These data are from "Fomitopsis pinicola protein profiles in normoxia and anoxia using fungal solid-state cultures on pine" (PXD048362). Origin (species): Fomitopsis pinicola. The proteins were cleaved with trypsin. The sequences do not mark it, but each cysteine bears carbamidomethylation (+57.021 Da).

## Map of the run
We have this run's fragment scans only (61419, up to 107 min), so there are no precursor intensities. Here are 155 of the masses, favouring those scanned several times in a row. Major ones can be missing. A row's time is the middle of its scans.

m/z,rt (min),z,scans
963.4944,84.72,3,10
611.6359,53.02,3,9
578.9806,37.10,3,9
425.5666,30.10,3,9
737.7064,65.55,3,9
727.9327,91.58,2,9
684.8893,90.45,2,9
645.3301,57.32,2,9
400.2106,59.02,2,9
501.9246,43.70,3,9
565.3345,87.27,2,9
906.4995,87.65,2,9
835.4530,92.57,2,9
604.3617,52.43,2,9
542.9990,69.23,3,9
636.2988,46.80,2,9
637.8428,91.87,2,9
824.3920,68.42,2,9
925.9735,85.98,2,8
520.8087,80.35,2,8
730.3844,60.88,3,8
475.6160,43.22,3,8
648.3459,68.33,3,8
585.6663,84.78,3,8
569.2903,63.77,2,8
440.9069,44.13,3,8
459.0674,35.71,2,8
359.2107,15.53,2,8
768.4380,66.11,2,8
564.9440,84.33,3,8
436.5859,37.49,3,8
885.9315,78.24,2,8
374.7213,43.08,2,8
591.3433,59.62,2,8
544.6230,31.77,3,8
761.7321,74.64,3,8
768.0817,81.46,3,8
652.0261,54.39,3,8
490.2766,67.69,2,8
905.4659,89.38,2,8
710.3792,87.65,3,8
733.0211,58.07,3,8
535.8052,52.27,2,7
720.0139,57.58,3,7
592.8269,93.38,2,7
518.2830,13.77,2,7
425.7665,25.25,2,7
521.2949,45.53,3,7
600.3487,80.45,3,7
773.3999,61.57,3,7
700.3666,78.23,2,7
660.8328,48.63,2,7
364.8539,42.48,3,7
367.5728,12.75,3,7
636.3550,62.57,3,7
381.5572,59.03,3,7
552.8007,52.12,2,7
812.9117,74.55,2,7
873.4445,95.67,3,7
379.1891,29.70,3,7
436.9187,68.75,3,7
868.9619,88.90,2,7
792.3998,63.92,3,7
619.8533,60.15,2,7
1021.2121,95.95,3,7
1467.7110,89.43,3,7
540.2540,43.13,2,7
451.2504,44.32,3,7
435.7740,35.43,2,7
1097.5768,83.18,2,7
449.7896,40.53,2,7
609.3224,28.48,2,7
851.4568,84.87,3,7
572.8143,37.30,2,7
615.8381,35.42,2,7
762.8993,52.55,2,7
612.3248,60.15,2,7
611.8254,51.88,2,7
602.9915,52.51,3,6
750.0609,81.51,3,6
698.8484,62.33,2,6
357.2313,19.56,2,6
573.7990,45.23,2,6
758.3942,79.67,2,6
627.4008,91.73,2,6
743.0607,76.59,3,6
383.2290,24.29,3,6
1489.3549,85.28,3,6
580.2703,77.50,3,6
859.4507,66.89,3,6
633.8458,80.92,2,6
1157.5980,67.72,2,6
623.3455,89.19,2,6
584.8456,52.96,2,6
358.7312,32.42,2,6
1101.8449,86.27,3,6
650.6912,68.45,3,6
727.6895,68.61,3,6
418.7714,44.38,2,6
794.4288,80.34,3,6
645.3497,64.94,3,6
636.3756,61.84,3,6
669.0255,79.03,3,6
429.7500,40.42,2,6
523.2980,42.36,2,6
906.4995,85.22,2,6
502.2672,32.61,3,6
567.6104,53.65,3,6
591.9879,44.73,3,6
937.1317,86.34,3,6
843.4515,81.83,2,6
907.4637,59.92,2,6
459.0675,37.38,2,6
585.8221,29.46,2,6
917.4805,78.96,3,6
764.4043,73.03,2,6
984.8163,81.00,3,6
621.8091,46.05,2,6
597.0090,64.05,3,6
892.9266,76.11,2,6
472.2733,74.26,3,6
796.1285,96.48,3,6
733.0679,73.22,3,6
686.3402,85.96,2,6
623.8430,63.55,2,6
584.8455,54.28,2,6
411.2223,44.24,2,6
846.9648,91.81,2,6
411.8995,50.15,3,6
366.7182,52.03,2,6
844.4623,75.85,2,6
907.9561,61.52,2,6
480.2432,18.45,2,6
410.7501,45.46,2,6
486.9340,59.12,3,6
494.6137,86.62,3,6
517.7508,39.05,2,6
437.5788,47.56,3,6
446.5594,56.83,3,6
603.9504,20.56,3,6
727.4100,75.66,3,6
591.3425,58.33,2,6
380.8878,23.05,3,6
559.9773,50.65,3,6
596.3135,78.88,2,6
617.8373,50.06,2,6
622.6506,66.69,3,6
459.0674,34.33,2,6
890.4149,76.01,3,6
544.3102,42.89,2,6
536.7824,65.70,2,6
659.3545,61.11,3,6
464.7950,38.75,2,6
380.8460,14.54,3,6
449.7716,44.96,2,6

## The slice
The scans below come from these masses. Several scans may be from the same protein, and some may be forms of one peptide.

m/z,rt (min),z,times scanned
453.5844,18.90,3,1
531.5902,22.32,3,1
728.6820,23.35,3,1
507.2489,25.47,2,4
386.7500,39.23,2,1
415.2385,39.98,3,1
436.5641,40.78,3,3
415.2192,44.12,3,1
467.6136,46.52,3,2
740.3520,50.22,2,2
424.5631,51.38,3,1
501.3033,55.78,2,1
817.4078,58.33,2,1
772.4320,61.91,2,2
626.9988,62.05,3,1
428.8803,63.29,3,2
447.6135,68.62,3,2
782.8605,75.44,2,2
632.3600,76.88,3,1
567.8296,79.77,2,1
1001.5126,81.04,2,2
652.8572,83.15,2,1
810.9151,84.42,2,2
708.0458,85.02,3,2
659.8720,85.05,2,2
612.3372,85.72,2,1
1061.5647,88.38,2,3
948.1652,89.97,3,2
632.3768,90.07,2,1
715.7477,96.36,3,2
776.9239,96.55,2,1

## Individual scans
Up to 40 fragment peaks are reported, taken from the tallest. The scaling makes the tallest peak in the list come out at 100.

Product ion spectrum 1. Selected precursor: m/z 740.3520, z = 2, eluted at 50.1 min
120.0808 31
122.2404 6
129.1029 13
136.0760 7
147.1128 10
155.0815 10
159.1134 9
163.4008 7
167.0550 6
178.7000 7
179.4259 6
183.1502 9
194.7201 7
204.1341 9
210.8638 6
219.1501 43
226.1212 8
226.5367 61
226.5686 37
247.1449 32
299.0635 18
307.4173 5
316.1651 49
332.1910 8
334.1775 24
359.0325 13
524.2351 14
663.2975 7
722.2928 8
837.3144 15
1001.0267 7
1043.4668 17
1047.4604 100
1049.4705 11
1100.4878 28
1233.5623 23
Labelled peaks:
120.0808,F immonium
219.1501,a(2)
247.1449,b(2)
316.1651,b(3)-H2O
334.1775,b(3)
524.2351,y(9)^2
722.2928,y(6)
1047.4604,y(9)
1233.5623,y(11)
Peptide call: FVSVPIDEDSSER, probability 90%

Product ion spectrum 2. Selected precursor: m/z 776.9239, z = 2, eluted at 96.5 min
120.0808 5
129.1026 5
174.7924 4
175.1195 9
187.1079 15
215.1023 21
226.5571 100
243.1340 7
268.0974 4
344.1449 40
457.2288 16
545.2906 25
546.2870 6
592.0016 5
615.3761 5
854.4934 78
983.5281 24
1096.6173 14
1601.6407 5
Labelled peaks:
175.1195,y(1)
187.1079,a(2)
215.1023,b(2)
243.1340,int. EL
344.1449,b(3)
457.2288,b(4)
545.2906,y(4)
854.4934,y(7)
983.5281,y(8)
1096.6173,y(9)
Peptide call: DVELLEPLVPLCR, probability 99%

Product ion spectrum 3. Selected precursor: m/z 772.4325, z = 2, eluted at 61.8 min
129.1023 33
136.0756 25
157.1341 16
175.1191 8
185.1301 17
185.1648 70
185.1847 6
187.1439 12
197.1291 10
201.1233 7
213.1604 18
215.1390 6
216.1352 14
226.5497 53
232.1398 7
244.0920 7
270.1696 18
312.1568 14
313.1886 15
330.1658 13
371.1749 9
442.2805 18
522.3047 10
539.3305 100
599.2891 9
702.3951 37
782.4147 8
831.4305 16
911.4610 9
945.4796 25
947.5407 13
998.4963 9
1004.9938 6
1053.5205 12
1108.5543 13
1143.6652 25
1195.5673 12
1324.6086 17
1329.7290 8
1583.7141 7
Labelled peaks:
129.1023,y(1)-H2O
187.1439,a(2)
197.1291,b(2)-H2O
215.1390,b(2)
312.1568,b(3)-H2O
330.1658,b(3)
947.5407,y(9)
1143.6652,y(11)
1329.7290,y(13)
Peptide call: ITDAPVTETAIATLK, probability 90%
Probable co-eluting peptide: LVPSKPLCVESYNEYPPLGR/3 at m/z 773.40, with y(1) 175.1191, b(2) 213.1604, y(2) 232.1398, y(4) 442.2805, y(5) 539.3305, y(6) 702.3951, y(7) 831.4305, y(8) 945.4796, y(10) 1195.5673, y(11) 1324.6086, y(13) 1583.7141

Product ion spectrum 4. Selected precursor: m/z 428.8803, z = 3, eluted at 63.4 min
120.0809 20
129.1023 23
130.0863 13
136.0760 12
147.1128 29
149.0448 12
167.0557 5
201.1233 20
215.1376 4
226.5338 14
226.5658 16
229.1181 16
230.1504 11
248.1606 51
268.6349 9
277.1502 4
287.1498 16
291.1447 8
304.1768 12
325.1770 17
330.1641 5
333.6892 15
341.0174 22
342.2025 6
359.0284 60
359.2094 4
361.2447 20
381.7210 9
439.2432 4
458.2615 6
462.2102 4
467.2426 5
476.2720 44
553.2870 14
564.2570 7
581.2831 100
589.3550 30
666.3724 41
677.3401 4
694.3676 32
Labelled peaks:
120.0809,F immonium
129.1023,y(1)-H2O
130.0863,y(1)-NH3
147.1128,y(1)
291.1447,y(5)^2
564.2570,y(5)-NH3
581.2831,y(5)
677.3401,y(6)-NH3
694.3676,y(6)
Peptide call: GRTEM(ox)LEAFSK, probability 50%
Probable co-eluting peptide: FRYNILDLTK/3 at m/z 428.24, with y(2) 248.1606, b(2) 304.1768, y(3) 361.2447, b(3) 467.2426, y(4) 476.2720, y(5) 589.3550

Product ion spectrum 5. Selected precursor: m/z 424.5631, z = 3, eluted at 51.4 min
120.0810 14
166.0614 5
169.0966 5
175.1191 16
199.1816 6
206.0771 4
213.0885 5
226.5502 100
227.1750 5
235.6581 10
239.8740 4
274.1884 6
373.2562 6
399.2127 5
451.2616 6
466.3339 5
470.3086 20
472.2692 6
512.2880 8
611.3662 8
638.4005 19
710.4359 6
Labelled peaks:
120.0810,F immonium
175.1191,y(1)
399.2127,y(3)
611.3662,y(5)
710.4359,y(6)
Peptide call: TTDPFVVLSHR, probability 99%

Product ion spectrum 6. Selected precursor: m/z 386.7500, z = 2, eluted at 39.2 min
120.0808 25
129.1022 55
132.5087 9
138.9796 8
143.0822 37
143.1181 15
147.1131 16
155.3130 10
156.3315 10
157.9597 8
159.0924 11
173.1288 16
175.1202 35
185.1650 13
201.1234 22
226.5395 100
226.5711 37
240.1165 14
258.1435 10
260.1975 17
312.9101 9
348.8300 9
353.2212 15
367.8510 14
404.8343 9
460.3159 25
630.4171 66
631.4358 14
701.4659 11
Labelled peaks:
129.1022,y(1)-H2O
143.0822,b(2)
147.1131,y(1)
258.1435,int. GIS
260.1975,y(2)
460.3159,y(4)
630.4171,y(6)
701.4659,y(7)
Peptide call: AAGISILK, probability 85%

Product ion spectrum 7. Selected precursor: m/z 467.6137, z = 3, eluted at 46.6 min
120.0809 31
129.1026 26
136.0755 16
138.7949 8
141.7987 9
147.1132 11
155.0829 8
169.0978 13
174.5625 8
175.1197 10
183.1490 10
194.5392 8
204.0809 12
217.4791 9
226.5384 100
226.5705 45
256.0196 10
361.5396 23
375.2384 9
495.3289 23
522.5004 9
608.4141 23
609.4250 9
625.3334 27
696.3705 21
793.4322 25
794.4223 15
Labelled peaks:
136.0755,Y immonium
175.1197,y(1)
375.2384,y(3)
495.3289,b(5)
608.4141,b(6)
625.3334,y(5)
696.3705,y(6)
793.4322,y(7)
Peptide call: KPAVVLPASYSLR, probability 99%

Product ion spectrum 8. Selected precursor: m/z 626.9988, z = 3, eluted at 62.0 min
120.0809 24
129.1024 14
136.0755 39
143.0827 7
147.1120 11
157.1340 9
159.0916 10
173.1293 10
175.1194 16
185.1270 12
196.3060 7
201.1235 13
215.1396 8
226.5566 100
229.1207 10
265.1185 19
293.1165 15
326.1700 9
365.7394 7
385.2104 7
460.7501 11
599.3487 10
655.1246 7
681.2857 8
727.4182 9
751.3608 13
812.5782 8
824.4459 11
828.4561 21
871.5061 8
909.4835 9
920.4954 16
Labelled peaks:
129.1024,y(1)-H2O
136.0755,Y immonium
147.1120,y(1)
265.1185,a(2)
293.1165,b(2)
599.3487,y(6)
727.4182,y(7)
828.4561,y(8)
Peptide call: YEAATTLTSLTQNPAAVK, probability 90%

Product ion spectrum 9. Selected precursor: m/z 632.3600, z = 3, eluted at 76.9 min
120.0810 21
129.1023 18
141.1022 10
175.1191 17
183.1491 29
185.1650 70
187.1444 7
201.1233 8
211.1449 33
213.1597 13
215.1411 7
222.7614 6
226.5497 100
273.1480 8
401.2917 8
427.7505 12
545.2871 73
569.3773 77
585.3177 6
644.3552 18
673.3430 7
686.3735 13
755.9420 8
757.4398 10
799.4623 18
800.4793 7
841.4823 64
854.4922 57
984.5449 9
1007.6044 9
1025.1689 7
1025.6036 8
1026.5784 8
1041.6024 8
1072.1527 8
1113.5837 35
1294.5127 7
Relative to scan 2, the neutral mass is about 342.22 Da heavier. The peaks in common include scan 2's y(1), y(4) and y(7). Shifted by that mass: scan 2's b(3) to 686.3735 (b(6) here), b(4) to 799.4623 (b(7) here).
Labelled peaks:
175.1191,y(1)
187.1444,a(2)
215.1411,b(2)
273.1480,y(4)^2
427.7505,y(7)^2
545.2871,y(4)
644.3552,y(5)
686.3735,b(6)
757.4398,y(6)
799.4623,b(7)
854.4922,y(7)
Peptide call: ITKDVELLEPLVPLCR, probability 99%

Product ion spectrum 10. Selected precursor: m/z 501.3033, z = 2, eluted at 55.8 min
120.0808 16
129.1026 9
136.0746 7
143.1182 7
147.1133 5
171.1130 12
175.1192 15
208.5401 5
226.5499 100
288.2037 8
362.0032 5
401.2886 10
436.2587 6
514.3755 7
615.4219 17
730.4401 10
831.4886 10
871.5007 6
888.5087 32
Labelled peaks:
143.1182,a(2)
171.1130,b(2)
175.1192,y(1)
288.2037,y(2)
401.2886,y(3)
514.3755,y(4)
615.4219,y(5)
730.4401,y(6)
831.4886,y(7)
871.5007,y(8)-NH3
888.5087,y(8)
Peptide call: LGTDTLILR, probability 99%

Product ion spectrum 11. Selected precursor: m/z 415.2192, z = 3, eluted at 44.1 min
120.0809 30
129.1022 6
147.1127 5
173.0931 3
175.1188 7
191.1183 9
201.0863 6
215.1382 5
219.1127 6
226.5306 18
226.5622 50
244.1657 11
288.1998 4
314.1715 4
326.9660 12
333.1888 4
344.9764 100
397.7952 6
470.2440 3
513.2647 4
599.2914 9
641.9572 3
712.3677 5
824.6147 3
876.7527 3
Labelled peaks:
120.0809,F immonium
175.1188,y(1)
191.1183,a(2)
219.1127,b(2)
314.1715,int. AEL
333.1888,y(3)
470.2440,y(4)
513.2647,y(9)^2
599.2914,y(5)
712.3677,y(6)
Peptide call: AFAELLEHGTR, probability 99%

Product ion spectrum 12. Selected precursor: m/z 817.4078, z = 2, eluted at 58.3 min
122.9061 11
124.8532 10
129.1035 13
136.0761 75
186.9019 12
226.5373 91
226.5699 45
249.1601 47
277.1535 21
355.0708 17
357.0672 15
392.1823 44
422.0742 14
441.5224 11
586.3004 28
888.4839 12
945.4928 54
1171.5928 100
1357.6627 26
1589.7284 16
Labelled peaks: -
Peptide call: unknown

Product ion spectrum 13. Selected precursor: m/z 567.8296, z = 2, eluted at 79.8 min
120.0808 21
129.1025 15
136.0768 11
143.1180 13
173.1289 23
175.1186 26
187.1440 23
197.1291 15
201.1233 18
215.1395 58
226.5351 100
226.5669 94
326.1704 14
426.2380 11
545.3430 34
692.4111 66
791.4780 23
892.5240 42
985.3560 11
Labelled peaks:
120.0808,F immonium
173.1289,int. TV-CO
175.1186,y(1)
201.1233,int. TV
215.1395,a(2)
326.1704,b(3)-H2O
545.3430,y(5)
692.4111,y(6)
791.4780,y(7)
892.5240,y(8)
Peptide call: ELTVFSAVLR, probability 99%

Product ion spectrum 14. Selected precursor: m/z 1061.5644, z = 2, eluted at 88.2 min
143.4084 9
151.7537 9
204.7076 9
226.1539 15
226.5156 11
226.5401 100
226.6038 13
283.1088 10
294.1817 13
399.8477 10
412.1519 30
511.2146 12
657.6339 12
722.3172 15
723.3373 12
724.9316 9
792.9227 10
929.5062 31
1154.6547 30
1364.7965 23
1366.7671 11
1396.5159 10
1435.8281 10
Labelled peaks:
294.1817,y(2)
792.9227,b(15)^2
1154.6547,b(11)
Peptide call: IIHPPSPGIEIDVDTFPFK, probability 60%

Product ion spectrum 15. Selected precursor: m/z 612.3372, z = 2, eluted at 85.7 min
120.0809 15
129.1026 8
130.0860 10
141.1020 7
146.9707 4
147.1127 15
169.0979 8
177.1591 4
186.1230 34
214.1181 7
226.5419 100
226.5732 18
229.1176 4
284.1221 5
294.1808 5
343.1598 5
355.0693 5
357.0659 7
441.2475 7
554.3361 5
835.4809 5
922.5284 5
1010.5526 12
Labelled peaks:
120.0809,F immonium
129.1026,y(1)-H2O
130.0860,y(1)-NH3
147.1127,y(1)
186.1230,a(2)
214.1181,b(2)
294.1808,y(2)
343.1598,b(3)
441.2475,y(3)
554.3361,y(4)
1010.5526,y(8)
Peptide call: NVEEVVLFFK, probability 99%

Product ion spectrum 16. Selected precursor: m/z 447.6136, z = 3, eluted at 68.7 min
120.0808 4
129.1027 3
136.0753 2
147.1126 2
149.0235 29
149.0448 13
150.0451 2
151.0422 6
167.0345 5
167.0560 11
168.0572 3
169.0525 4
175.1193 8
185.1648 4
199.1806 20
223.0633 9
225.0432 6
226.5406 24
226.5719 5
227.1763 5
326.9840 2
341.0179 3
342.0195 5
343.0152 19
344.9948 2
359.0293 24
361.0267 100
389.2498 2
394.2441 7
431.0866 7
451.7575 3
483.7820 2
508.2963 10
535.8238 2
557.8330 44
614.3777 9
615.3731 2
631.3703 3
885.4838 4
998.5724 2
Labelled peaks:
175.1193,y(1)
199.1806,a(2)
227.1763,b(2)
389.2498,y(3)
394.2441,y(6)^2
451.7575,y(7)^2
508.2963,y(8)^2
557.8330,y(9)^2
614.3777,y(10)^2
631.3703,y(5)
885.4838,y(7)-NH3
998.5724,y(8)-NH3
Peptide call: LIVLDRLETLR, probability 99%

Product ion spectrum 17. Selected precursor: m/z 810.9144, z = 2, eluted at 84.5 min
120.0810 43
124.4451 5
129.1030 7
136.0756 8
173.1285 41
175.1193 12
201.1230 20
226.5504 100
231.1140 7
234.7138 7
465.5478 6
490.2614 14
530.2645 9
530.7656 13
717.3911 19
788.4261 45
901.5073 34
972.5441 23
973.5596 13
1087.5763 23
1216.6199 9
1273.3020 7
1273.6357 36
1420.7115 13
Labelled peaks:
120.0810,F immonium
173.1285,a(2)
175.1193,y(1)
201.1230,b(2)
490.2614,y(4)
717.3911,y(6)
788.4261,y(7)
901.5073,y(8)
972.5441,y(9)
1087.5763,y(10)
1216.6199,y(11)
1273.6357,y(12)
1420.7115,y(13)
Peptide call: SLFGEDALANLSVER, probability 99%

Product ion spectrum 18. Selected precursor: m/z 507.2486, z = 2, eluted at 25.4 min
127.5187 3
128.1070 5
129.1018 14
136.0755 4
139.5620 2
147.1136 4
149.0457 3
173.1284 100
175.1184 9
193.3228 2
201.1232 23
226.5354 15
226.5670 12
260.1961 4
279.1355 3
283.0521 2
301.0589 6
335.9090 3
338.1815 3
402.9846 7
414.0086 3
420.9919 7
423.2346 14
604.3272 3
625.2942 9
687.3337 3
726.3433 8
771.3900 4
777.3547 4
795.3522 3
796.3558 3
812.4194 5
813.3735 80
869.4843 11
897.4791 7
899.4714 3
Labelled peaks:
173.1284,a(2)
175.1184,y(1)
201.1232,b(2)
423.2346,y(3)
625.2942,y(5)
726.3433,y(6)
813.3735,y(7)
Peptide call: TVSTSDFTR, probability 99%

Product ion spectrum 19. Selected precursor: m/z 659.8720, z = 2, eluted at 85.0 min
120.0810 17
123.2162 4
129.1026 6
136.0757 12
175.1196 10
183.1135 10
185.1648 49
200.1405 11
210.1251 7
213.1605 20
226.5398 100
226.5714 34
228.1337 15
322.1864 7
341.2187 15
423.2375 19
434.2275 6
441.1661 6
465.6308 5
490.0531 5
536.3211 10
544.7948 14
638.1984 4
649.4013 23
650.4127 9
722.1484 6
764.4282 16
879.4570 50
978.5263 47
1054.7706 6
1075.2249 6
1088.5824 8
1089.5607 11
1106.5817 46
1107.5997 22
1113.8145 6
Labelled peaks:
120.0810,F immonium
175.1196,y(1)
185.1648,a(2)
200.1405,int. VQ-CO
213.1605,b(2)
228.1337,int. VQ
322.1864,y(2)
341.2187,b(3)
423.2375,y(3)
536.3211,y(4)
544.7948,y(9)-H2O^2
649.4013,y(5)
764.4282,y(6)
879.4570,y(7)
978.5263,y(8)
1088.5824,y(9)-H2O
1089.5607,y(9)-NH3
1106.5817,y(9)
Peptide call: IVQVDDLLTFR, probability 99%

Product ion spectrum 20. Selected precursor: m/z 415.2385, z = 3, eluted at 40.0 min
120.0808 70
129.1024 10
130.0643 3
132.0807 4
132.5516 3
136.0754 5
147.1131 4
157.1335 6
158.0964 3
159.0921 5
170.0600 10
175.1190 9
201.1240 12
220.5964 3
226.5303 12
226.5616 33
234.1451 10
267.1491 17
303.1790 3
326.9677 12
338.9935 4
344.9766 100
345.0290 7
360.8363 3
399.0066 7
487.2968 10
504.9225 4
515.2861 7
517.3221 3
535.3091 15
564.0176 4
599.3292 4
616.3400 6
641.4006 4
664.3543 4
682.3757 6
Labelled peaks:
175.1190,y(1)
303.1790,y(2)
487.2968,y(4)
515.2861,b(5)
616.3400,y(5)
Peptide call: KGETVLEALQR, probability 90%

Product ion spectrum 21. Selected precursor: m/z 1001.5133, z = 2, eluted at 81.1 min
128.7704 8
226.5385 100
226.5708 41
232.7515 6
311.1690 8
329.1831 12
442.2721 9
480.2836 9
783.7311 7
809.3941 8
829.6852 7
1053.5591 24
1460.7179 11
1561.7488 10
Labelled peaks:
311.1690,b(3)-H2O
329.1831,b(3)
442.2721,b(4)
480.2836,y(4)
1053.5591,y(9)
Peptide call: ISQLTGFSDPIYAEAYVK, probability 60%

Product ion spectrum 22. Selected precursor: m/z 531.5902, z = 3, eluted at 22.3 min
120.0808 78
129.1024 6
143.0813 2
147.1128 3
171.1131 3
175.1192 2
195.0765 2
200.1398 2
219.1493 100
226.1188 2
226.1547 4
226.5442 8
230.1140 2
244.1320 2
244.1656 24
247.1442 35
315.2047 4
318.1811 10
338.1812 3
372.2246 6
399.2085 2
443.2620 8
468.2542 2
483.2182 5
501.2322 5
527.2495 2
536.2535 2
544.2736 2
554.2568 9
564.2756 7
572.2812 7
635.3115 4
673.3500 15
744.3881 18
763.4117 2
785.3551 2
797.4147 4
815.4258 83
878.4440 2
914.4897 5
Labelled peaks:
175.1192,y(1)
230.1140,b(2)
338.1812,y(2)
564.2756,y(4)
635.3115,y(5)
763.4117,y(6)
878.4440,y(7)
Peptide call: TQEQDLDKAPEYR, probability 90%
Probable co-eluting peptide: FVAATEAGAPK/2 at m/z 531.28, with y(1) 147.1128, y(2) 244.1656, b(2) 247.1442, y(3) 315.2047, b(3) 318.1811, y(4) 372.2246, y(5) 443.2620, y(7) 673.3500, y(8) 744.3881, y(9) 815.4258, y(10) 914.4897

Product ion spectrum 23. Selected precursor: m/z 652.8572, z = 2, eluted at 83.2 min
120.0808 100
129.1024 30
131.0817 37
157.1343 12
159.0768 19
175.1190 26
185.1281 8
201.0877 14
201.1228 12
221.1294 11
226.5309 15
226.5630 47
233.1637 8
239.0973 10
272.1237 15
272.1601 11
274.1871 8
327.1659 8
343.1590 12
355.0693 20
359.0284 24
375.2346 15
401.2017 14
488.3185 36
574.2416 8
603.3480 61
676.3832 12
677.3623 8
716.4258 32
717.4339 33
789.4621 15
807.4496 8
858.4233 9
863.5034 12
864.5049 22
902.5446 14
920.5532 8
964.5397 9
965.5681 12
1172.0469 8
Labelled peaks:
175.1190,y(1)
201.0877,b(2)
272.1237,b(3)
676.3832,y(6)
789.4621,y(7)
902.5446,y(8)
Peptide call: AEAMLIMASVIR, probability 90%
Probable co-eluting peptide: SALEVKDDMTFLDLTVR/3 at m/z 651.67, with b(2) 159.0768, b(3) 272.1601, y(2) 274.1871, y(3) 375.2346, b(4) 401.2017, y(4) 488.3185, y(5) 603.3480, y(6) 716.4258, b(8) 858.4233, y(7) 863.5034, y(8) 964.5397

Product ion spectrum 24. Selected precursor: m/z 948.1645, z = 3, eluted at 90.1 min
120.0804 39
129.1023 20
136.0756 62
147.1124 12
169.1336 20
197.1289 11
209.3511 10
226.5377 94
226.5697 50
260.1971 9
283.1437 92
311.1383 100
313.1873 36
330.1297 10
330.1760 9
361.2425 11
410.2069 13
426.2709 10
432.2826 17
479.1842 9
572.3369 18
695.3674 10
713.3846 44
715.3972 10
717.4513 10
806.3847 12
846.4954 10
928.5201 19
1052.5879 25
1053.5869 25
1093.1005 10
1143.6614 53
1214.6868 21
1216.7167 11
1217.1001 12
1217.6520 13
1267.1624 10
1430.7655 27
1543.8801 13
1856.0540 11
Labelled peaks:
120.0804,F immonium
129.1023,y(1)-H2O
136.0756,Y immonium
147.1124,y(1)
169.1336,int. VP-CO
197.1289,int. VP
260.1971,y(2)
283.1437,a(2)
311.1383,b(2)
313.1873,int. PSK
330.1297,int. DDV
361.2425,y(3)
410.2069,b(3)
426.2709,int. PSKI
432.2826,y(4)
572.3369,y(11)^2
717.4513,y(7)
806.3847,b(14)-NH3^2
846.4954,y(8)
928.5201,y(18)^2
1093.1005,y(21)^2
1143.6614,y(11)
1214.6868,y(12)
1430.7655,y(14)
1543.8801,y(15)
1856.0540,y(18)
Peptide call: YFVTFDDVPSKITDAPVTETAIATLK, probability 99%

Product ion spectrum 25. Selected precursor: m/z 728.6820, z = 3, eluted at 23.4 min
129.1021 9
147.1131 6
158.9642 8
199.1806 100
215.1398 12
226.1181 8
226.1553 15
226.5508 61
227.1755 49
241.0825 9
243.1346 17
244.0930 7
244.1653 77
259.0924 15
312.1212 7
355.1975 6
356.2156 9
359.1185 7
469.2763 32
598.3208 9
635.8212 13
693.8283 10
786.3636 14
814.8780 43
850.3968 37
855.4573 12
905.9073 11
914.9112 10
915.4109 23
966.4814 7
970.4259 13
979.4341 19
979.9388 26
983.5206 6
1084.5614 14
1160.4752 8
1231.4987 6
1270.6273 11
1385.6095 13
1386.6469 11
Labelled peaks:
129.1021,y(1)-H2O
147.1131,y(1)
199.1806,a(2)
215.1398,int. LE-CO
226.1181,int. PQ
226.1553,y(2)-H2O
227.1755,b(2)
241.0825,int. EE-H2O
243.1346,int. LE
244.0930,int. GGE
244.1653,y(2)
259.0924,int. EE
355.1975,y(3)-NH3
356.2156,b(3)
359.1185,int. GGED
469.2763,y(4)
598.3208,y(5)
635.8212,y(11)^2
786.3636,y(14)^2
814.8780,y(15)^2
850.3968,y(16)^2
855.4573,y(7)
905.9073,y(17)-H2O^2
914.9112,y(17)^2
966.4814,y(8)-NH3
970.4259,y(18)-H2O^2
979.4341,y(18)^2
979.9388,y(18)^2 13C
983.5206,y(8)
1084.5614,y(9)
1270.6273,y(11)
Peptide call: LLEEAGGEDGETQKEEPQPK, probability 99%

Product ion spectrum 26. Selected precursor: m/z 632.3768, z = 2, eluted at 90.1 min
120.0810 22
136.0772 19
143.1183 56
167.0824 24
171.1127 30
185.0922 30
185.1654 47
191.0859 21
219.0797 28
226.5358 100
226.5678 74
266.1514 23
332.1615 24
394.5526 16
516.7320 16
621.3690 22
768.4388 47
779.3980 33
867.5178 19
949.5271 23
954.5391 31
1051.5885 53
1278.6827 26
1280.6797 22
Labelled peaks:
120.0810,F immonium
185.1654,a(2)
621.3690,y(5)
768.4388,y(6)
867.5178,y(7)
954.5391,y(8)
1051.5885,y(9)
Peptide call: LVPSVFVVFTR, probability 99%

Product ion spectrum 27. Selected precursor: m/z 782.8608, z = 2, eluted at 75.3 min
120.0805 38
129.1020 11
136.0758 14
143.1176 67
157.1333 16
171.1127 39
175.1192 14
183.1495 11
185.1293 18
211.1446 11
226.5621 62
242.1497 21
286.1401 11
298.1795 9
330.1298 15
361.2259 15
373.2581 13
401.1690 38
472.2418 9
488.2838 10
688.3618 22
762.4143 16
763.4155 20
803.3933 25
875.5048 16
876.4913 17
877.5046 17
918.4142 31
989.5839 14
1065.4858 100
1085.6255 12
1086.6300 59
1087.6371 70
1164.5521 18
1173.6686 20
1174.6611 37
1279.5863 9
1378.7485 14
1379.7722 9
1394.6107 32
Labelled peaks:
120.0805,F immonium
143.1176,a(2)
171.1127,b(2)
175.1192,y(1)
286.1401,b(3)
330.1298,int. VDD
373.2581,y(3)
401.1690,b(4)
488.2838,y(4)
688.3618,y(6)
803.3933,y(7)
918.4142,y(8)
1065.4858,y(9)
1164.5521,y(10)
1279.5863,y(11)
1394.6107,y(12)
Peptide call: AVDDVFDDAEDVVR, probability 99%

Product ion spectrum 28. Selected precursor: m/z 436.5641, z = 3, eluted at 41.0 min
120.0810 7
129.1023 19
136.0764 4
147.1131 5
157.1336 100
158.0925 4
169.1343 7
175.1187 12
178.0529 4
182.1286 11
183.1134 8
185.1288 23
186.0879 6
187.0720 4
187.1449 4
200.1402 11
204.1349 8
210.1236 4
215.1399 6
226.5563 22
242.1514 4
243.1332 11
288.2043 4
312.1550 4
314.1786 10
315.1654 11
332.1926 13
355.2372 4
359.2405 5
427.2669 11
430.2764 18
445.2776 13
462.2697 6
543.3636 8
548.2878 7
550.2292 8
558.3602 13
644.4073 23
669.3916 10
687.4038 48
Labelled peaks:
120.0810,F immonium
158.0925,y(1)-NH3
175.1187,y(1)
182.1286,b(2)-H2O
183.1134,b(2)-NH3
200.1402,b(2)
210.1236,y(3)^2
288.2043,y(2)
314.1786,b(3)
427.2669,b(4)
Peptide call: AKNLEFADMIR, probability 75%
Probable co-eluting peptide: AIELLQGK/2 at m/z 436.27, with y(1) 147.1131, b(2) 185.1288, y(2) 204.1349, y(3) 332.1926, y(4) 445.2776, y(5) 558.3602, y(6) 687.4038

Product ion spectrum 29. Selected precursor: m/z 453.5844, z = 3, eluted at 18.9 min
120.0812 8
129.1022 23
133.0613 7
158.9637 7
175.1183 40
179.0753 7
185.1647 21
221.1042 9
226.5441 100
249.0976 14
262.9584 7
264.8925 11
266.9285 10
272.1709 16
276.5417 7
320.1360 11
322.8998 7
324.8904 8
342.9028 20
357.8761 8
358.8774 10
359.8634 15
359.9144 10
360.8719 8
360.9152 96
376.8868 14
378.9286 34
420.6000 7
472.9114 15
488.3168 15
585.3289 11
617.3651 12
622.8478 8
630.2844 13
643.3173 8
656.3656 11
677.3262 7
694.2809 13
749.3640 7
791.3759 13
Labelled peaks:
175.1183,y(1)
488.3168,y(4)
617.3651,y(5)
622.8478,y(10)^2
643.3173,b(5)
Peptide call: NKREDVETVLR, probability 90%

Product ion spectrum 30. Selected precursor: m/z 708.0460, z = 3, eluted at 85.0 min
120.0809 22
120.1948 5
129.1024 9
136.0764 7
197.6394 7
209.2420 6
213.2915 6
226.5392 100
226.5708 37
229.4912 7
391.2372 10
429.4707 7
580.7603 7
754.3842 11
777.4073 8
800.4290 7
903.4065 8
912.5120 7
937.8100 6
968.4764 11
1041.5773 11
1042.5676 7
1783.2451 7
Labelled peaks:
120.0809,F immonium
129.1024,y(1)-H2O
391.2372,y(3)
754.3842,y(6)
912.5120,b(9)
968.4764,y(8)
1041.5773,b(10)
Peptide call: IIHPPSPGIEIDVDTFPFK, probability 90%

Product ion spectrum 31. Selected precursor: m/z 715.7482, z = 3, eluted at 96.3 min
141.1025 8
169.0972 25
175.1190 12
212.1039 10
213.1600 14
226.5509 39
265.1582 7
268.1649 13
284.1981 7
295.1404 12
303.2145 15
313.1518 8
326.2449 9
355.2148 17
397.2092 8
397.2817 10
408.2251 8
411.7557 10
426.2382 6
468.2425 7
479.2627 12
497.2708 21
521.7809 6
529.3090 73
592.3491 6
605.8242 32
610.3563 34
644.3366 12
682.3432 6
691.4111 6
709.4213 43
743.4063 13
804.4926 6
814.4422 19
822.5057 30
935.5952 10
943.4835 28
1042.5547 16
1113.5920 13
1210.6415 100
Labelled peaks:
175.1190,y(1)
212.1039,b(2)
284.1981,int. LVA
295.1404,b(3)-H2O
313.1518,b(3)
326.2449,int. ILV
397.2817,int. AILV
408.2251,b(4)-H2O
426.2382,b(4)
479.2627,b(5)-H2O
497.2708,b(5)
592.3491,b(6)-H2O
610.3563,b(6)
691.4111,y(5)
804.4926,b(8)-H2O
822.5057,b(8)
Peptide call: NPTIAILVAIMMLAFVRNR as its M+2 isotope, probability 90%

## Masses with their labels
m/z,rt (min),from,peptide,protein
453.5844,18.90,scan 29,NKREDVETVLR,E3 ubiquitin-protein ligase (S8E3C4)
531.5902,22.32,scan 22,TQEQDLDKAPEYR,Coatomer subunit beta (S8FZ77)
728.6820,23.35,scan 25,LLEEAGGEDGETQKEEPQPK,Coatomer subunit beta (S8FZ77)
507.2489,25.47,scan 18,TVSTSDFTR,ABM domain-containing protein (S8DL44)
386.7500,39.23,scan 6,AAGISILK,E3 ubiquitin-protein ligase (S8E3C4)
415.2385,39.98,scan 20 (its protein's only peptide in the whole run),KGETVLEALQR,GYF domain-containing protein (A0A165R028) (rests on one peptide)
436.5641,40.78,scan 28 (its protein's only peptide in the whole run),AKNLEFADMIR (uncertain),"Cytoskeleton assembly control protein (A0A165UJH6), if the peptide is right (rests on one peptide)"
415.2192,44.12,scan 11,AFAELLEHGTR,Trafficking protein particle complex subunit 11 domain-containing protein (S8FPV3)
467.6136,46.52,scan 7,KPAVVLPASYSLR,Seipin (S8G0J9)
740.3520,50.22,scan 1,FVSVPIDEDSSER,Coatomer subunit beta (S8FZ77)
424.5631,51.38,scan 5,TTDPFVVLSHR,Trafficking protein particle complex subunit 11 domain-containing protein (S8FPV3)
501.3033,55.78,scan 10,LGTDTLILR,E3 ubiquitin-protein ligase (S8E3C4)
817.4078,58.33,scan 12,unknown,-
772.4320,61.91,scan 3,ITDAPVTETAIATLK,ABM domain-containing protein (S8DL44)
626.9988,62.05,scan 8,YEAATTLTSLTQNPAAVK,Coatomer subunit beta (S8FZ77)
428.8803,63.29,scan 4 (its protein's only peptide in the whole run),GRTEM(ox)LEAFSK (uncertain),"Uncharacterized protein (A0A165MAE3), if the peptide is right (rests on one peptide)"
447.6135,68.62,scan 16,LIVLDRLETLR,Coatomer subunit beta (S8FZ77)
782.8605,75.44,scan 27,AVDDVFDDAEDVVR,Coatomer subunit beta (S8FZ77)
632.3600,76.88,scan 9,ITKDVELLEPLVPLCR,Coatomer subunit beta (S8FZ77)
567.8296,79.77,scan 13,ELTVFSAVLR,Seipin (S8G0J9)
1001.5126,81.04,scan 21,ISQLTGFSDPIYAEAYVK (uncertain),"Coatomer subunit beta (S8FZ77), if the peptide is right"
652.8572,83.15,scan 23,AEAMLIMASVIR,Coatomer subunit beta (S8FZ77)
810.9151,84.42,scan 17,SLFGEDALANLSVER,Coatomer subunit beta (S8FZ77)
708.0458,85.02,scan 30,IIHPPSPGIEIDVDTFPFK,E3 ubiquitin-protein ligase (S8E3C4)
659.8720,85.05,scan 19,IVQVDDLLTFR,Coatomer subunit beta (S8FZ77)
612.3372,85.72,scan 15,NVEEVVLFFK,Coatomer subunit beta (S8FZ77)
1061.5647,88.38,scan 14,IIHPPSPGIEIDVDTFPFK (uncertain),"E3 ubiquitin-protein ligase (S8E3C4), if the peptide is right"
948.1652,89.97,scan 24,YFVTFDDVPSKITDAPVTETAIATLK,ABM domain-containing protein (S8DL44)
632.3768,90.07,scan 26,LVPSVFVVFTR,Trafficking protein particle complex subunit 11 domain-containing protein (S8FPV3)
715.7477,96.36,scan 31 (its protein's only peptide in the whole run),NPTIAILVAIMMLAFVRNR as its M+2 isotope,Uncharacterized protein (A0A165MAE3) (rests on one peptide)
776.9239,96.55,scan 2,DVELLEPLVPLCR,Coatomer subunit beta (S8FZ77)

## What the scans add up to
- Scans 1, 2, 8, 9, 15, 16, 17, 19, 22, 23, 25 and 27: 12 peptides of Coatomer subunit beta (FOMPIDRAFT_1159068, S8FZ77, Fomitopsis schrenkii). These scans cover residues 126-141, 262-279, 299-309, 350-359, 365-377, 492-511, 592-603, 609-621, 674-684, 690-703 and 902-916 of its 954 residues. Scan 21 may belong here too.
- Scans 3, 18 and 24: 3 peptides of ABM domain-containing protein (FOMPIDRAFT_1026285, S8DL44, Fomitopsis schrenkii). These scans cover residues 81-115 of its 203 residues.
- Scans 5, 11 and 26: 3 peptides of Trafficking protein particle complex subunit 11 domain-containing protein (FOMPIDRAFT_1122670, S8FPV3, Fomitopsis schrenkii). These scans cover residues 30-40, 119-129 and 397-407 of its 1252 residues.
- Scans 6, 10, 29 and 30: 4 peptides of E3 ubiquitin-protein ligase (FOMPIDRAFT_1124145, S8E3C4, Fomitopsis schrenkii). These scans cover residues 369-377, 518-536, 924-934 and 1303-1310 of its 1821 residues. Scan 14 may belong here too.
- Scans 7 and 13: 2 peptides of Seipin (FOMPIDRAFT_127752, S8G0J9, Fomitopsis schrenkii). These scans cover residues 116-128 and 177-186 of its 319 residues.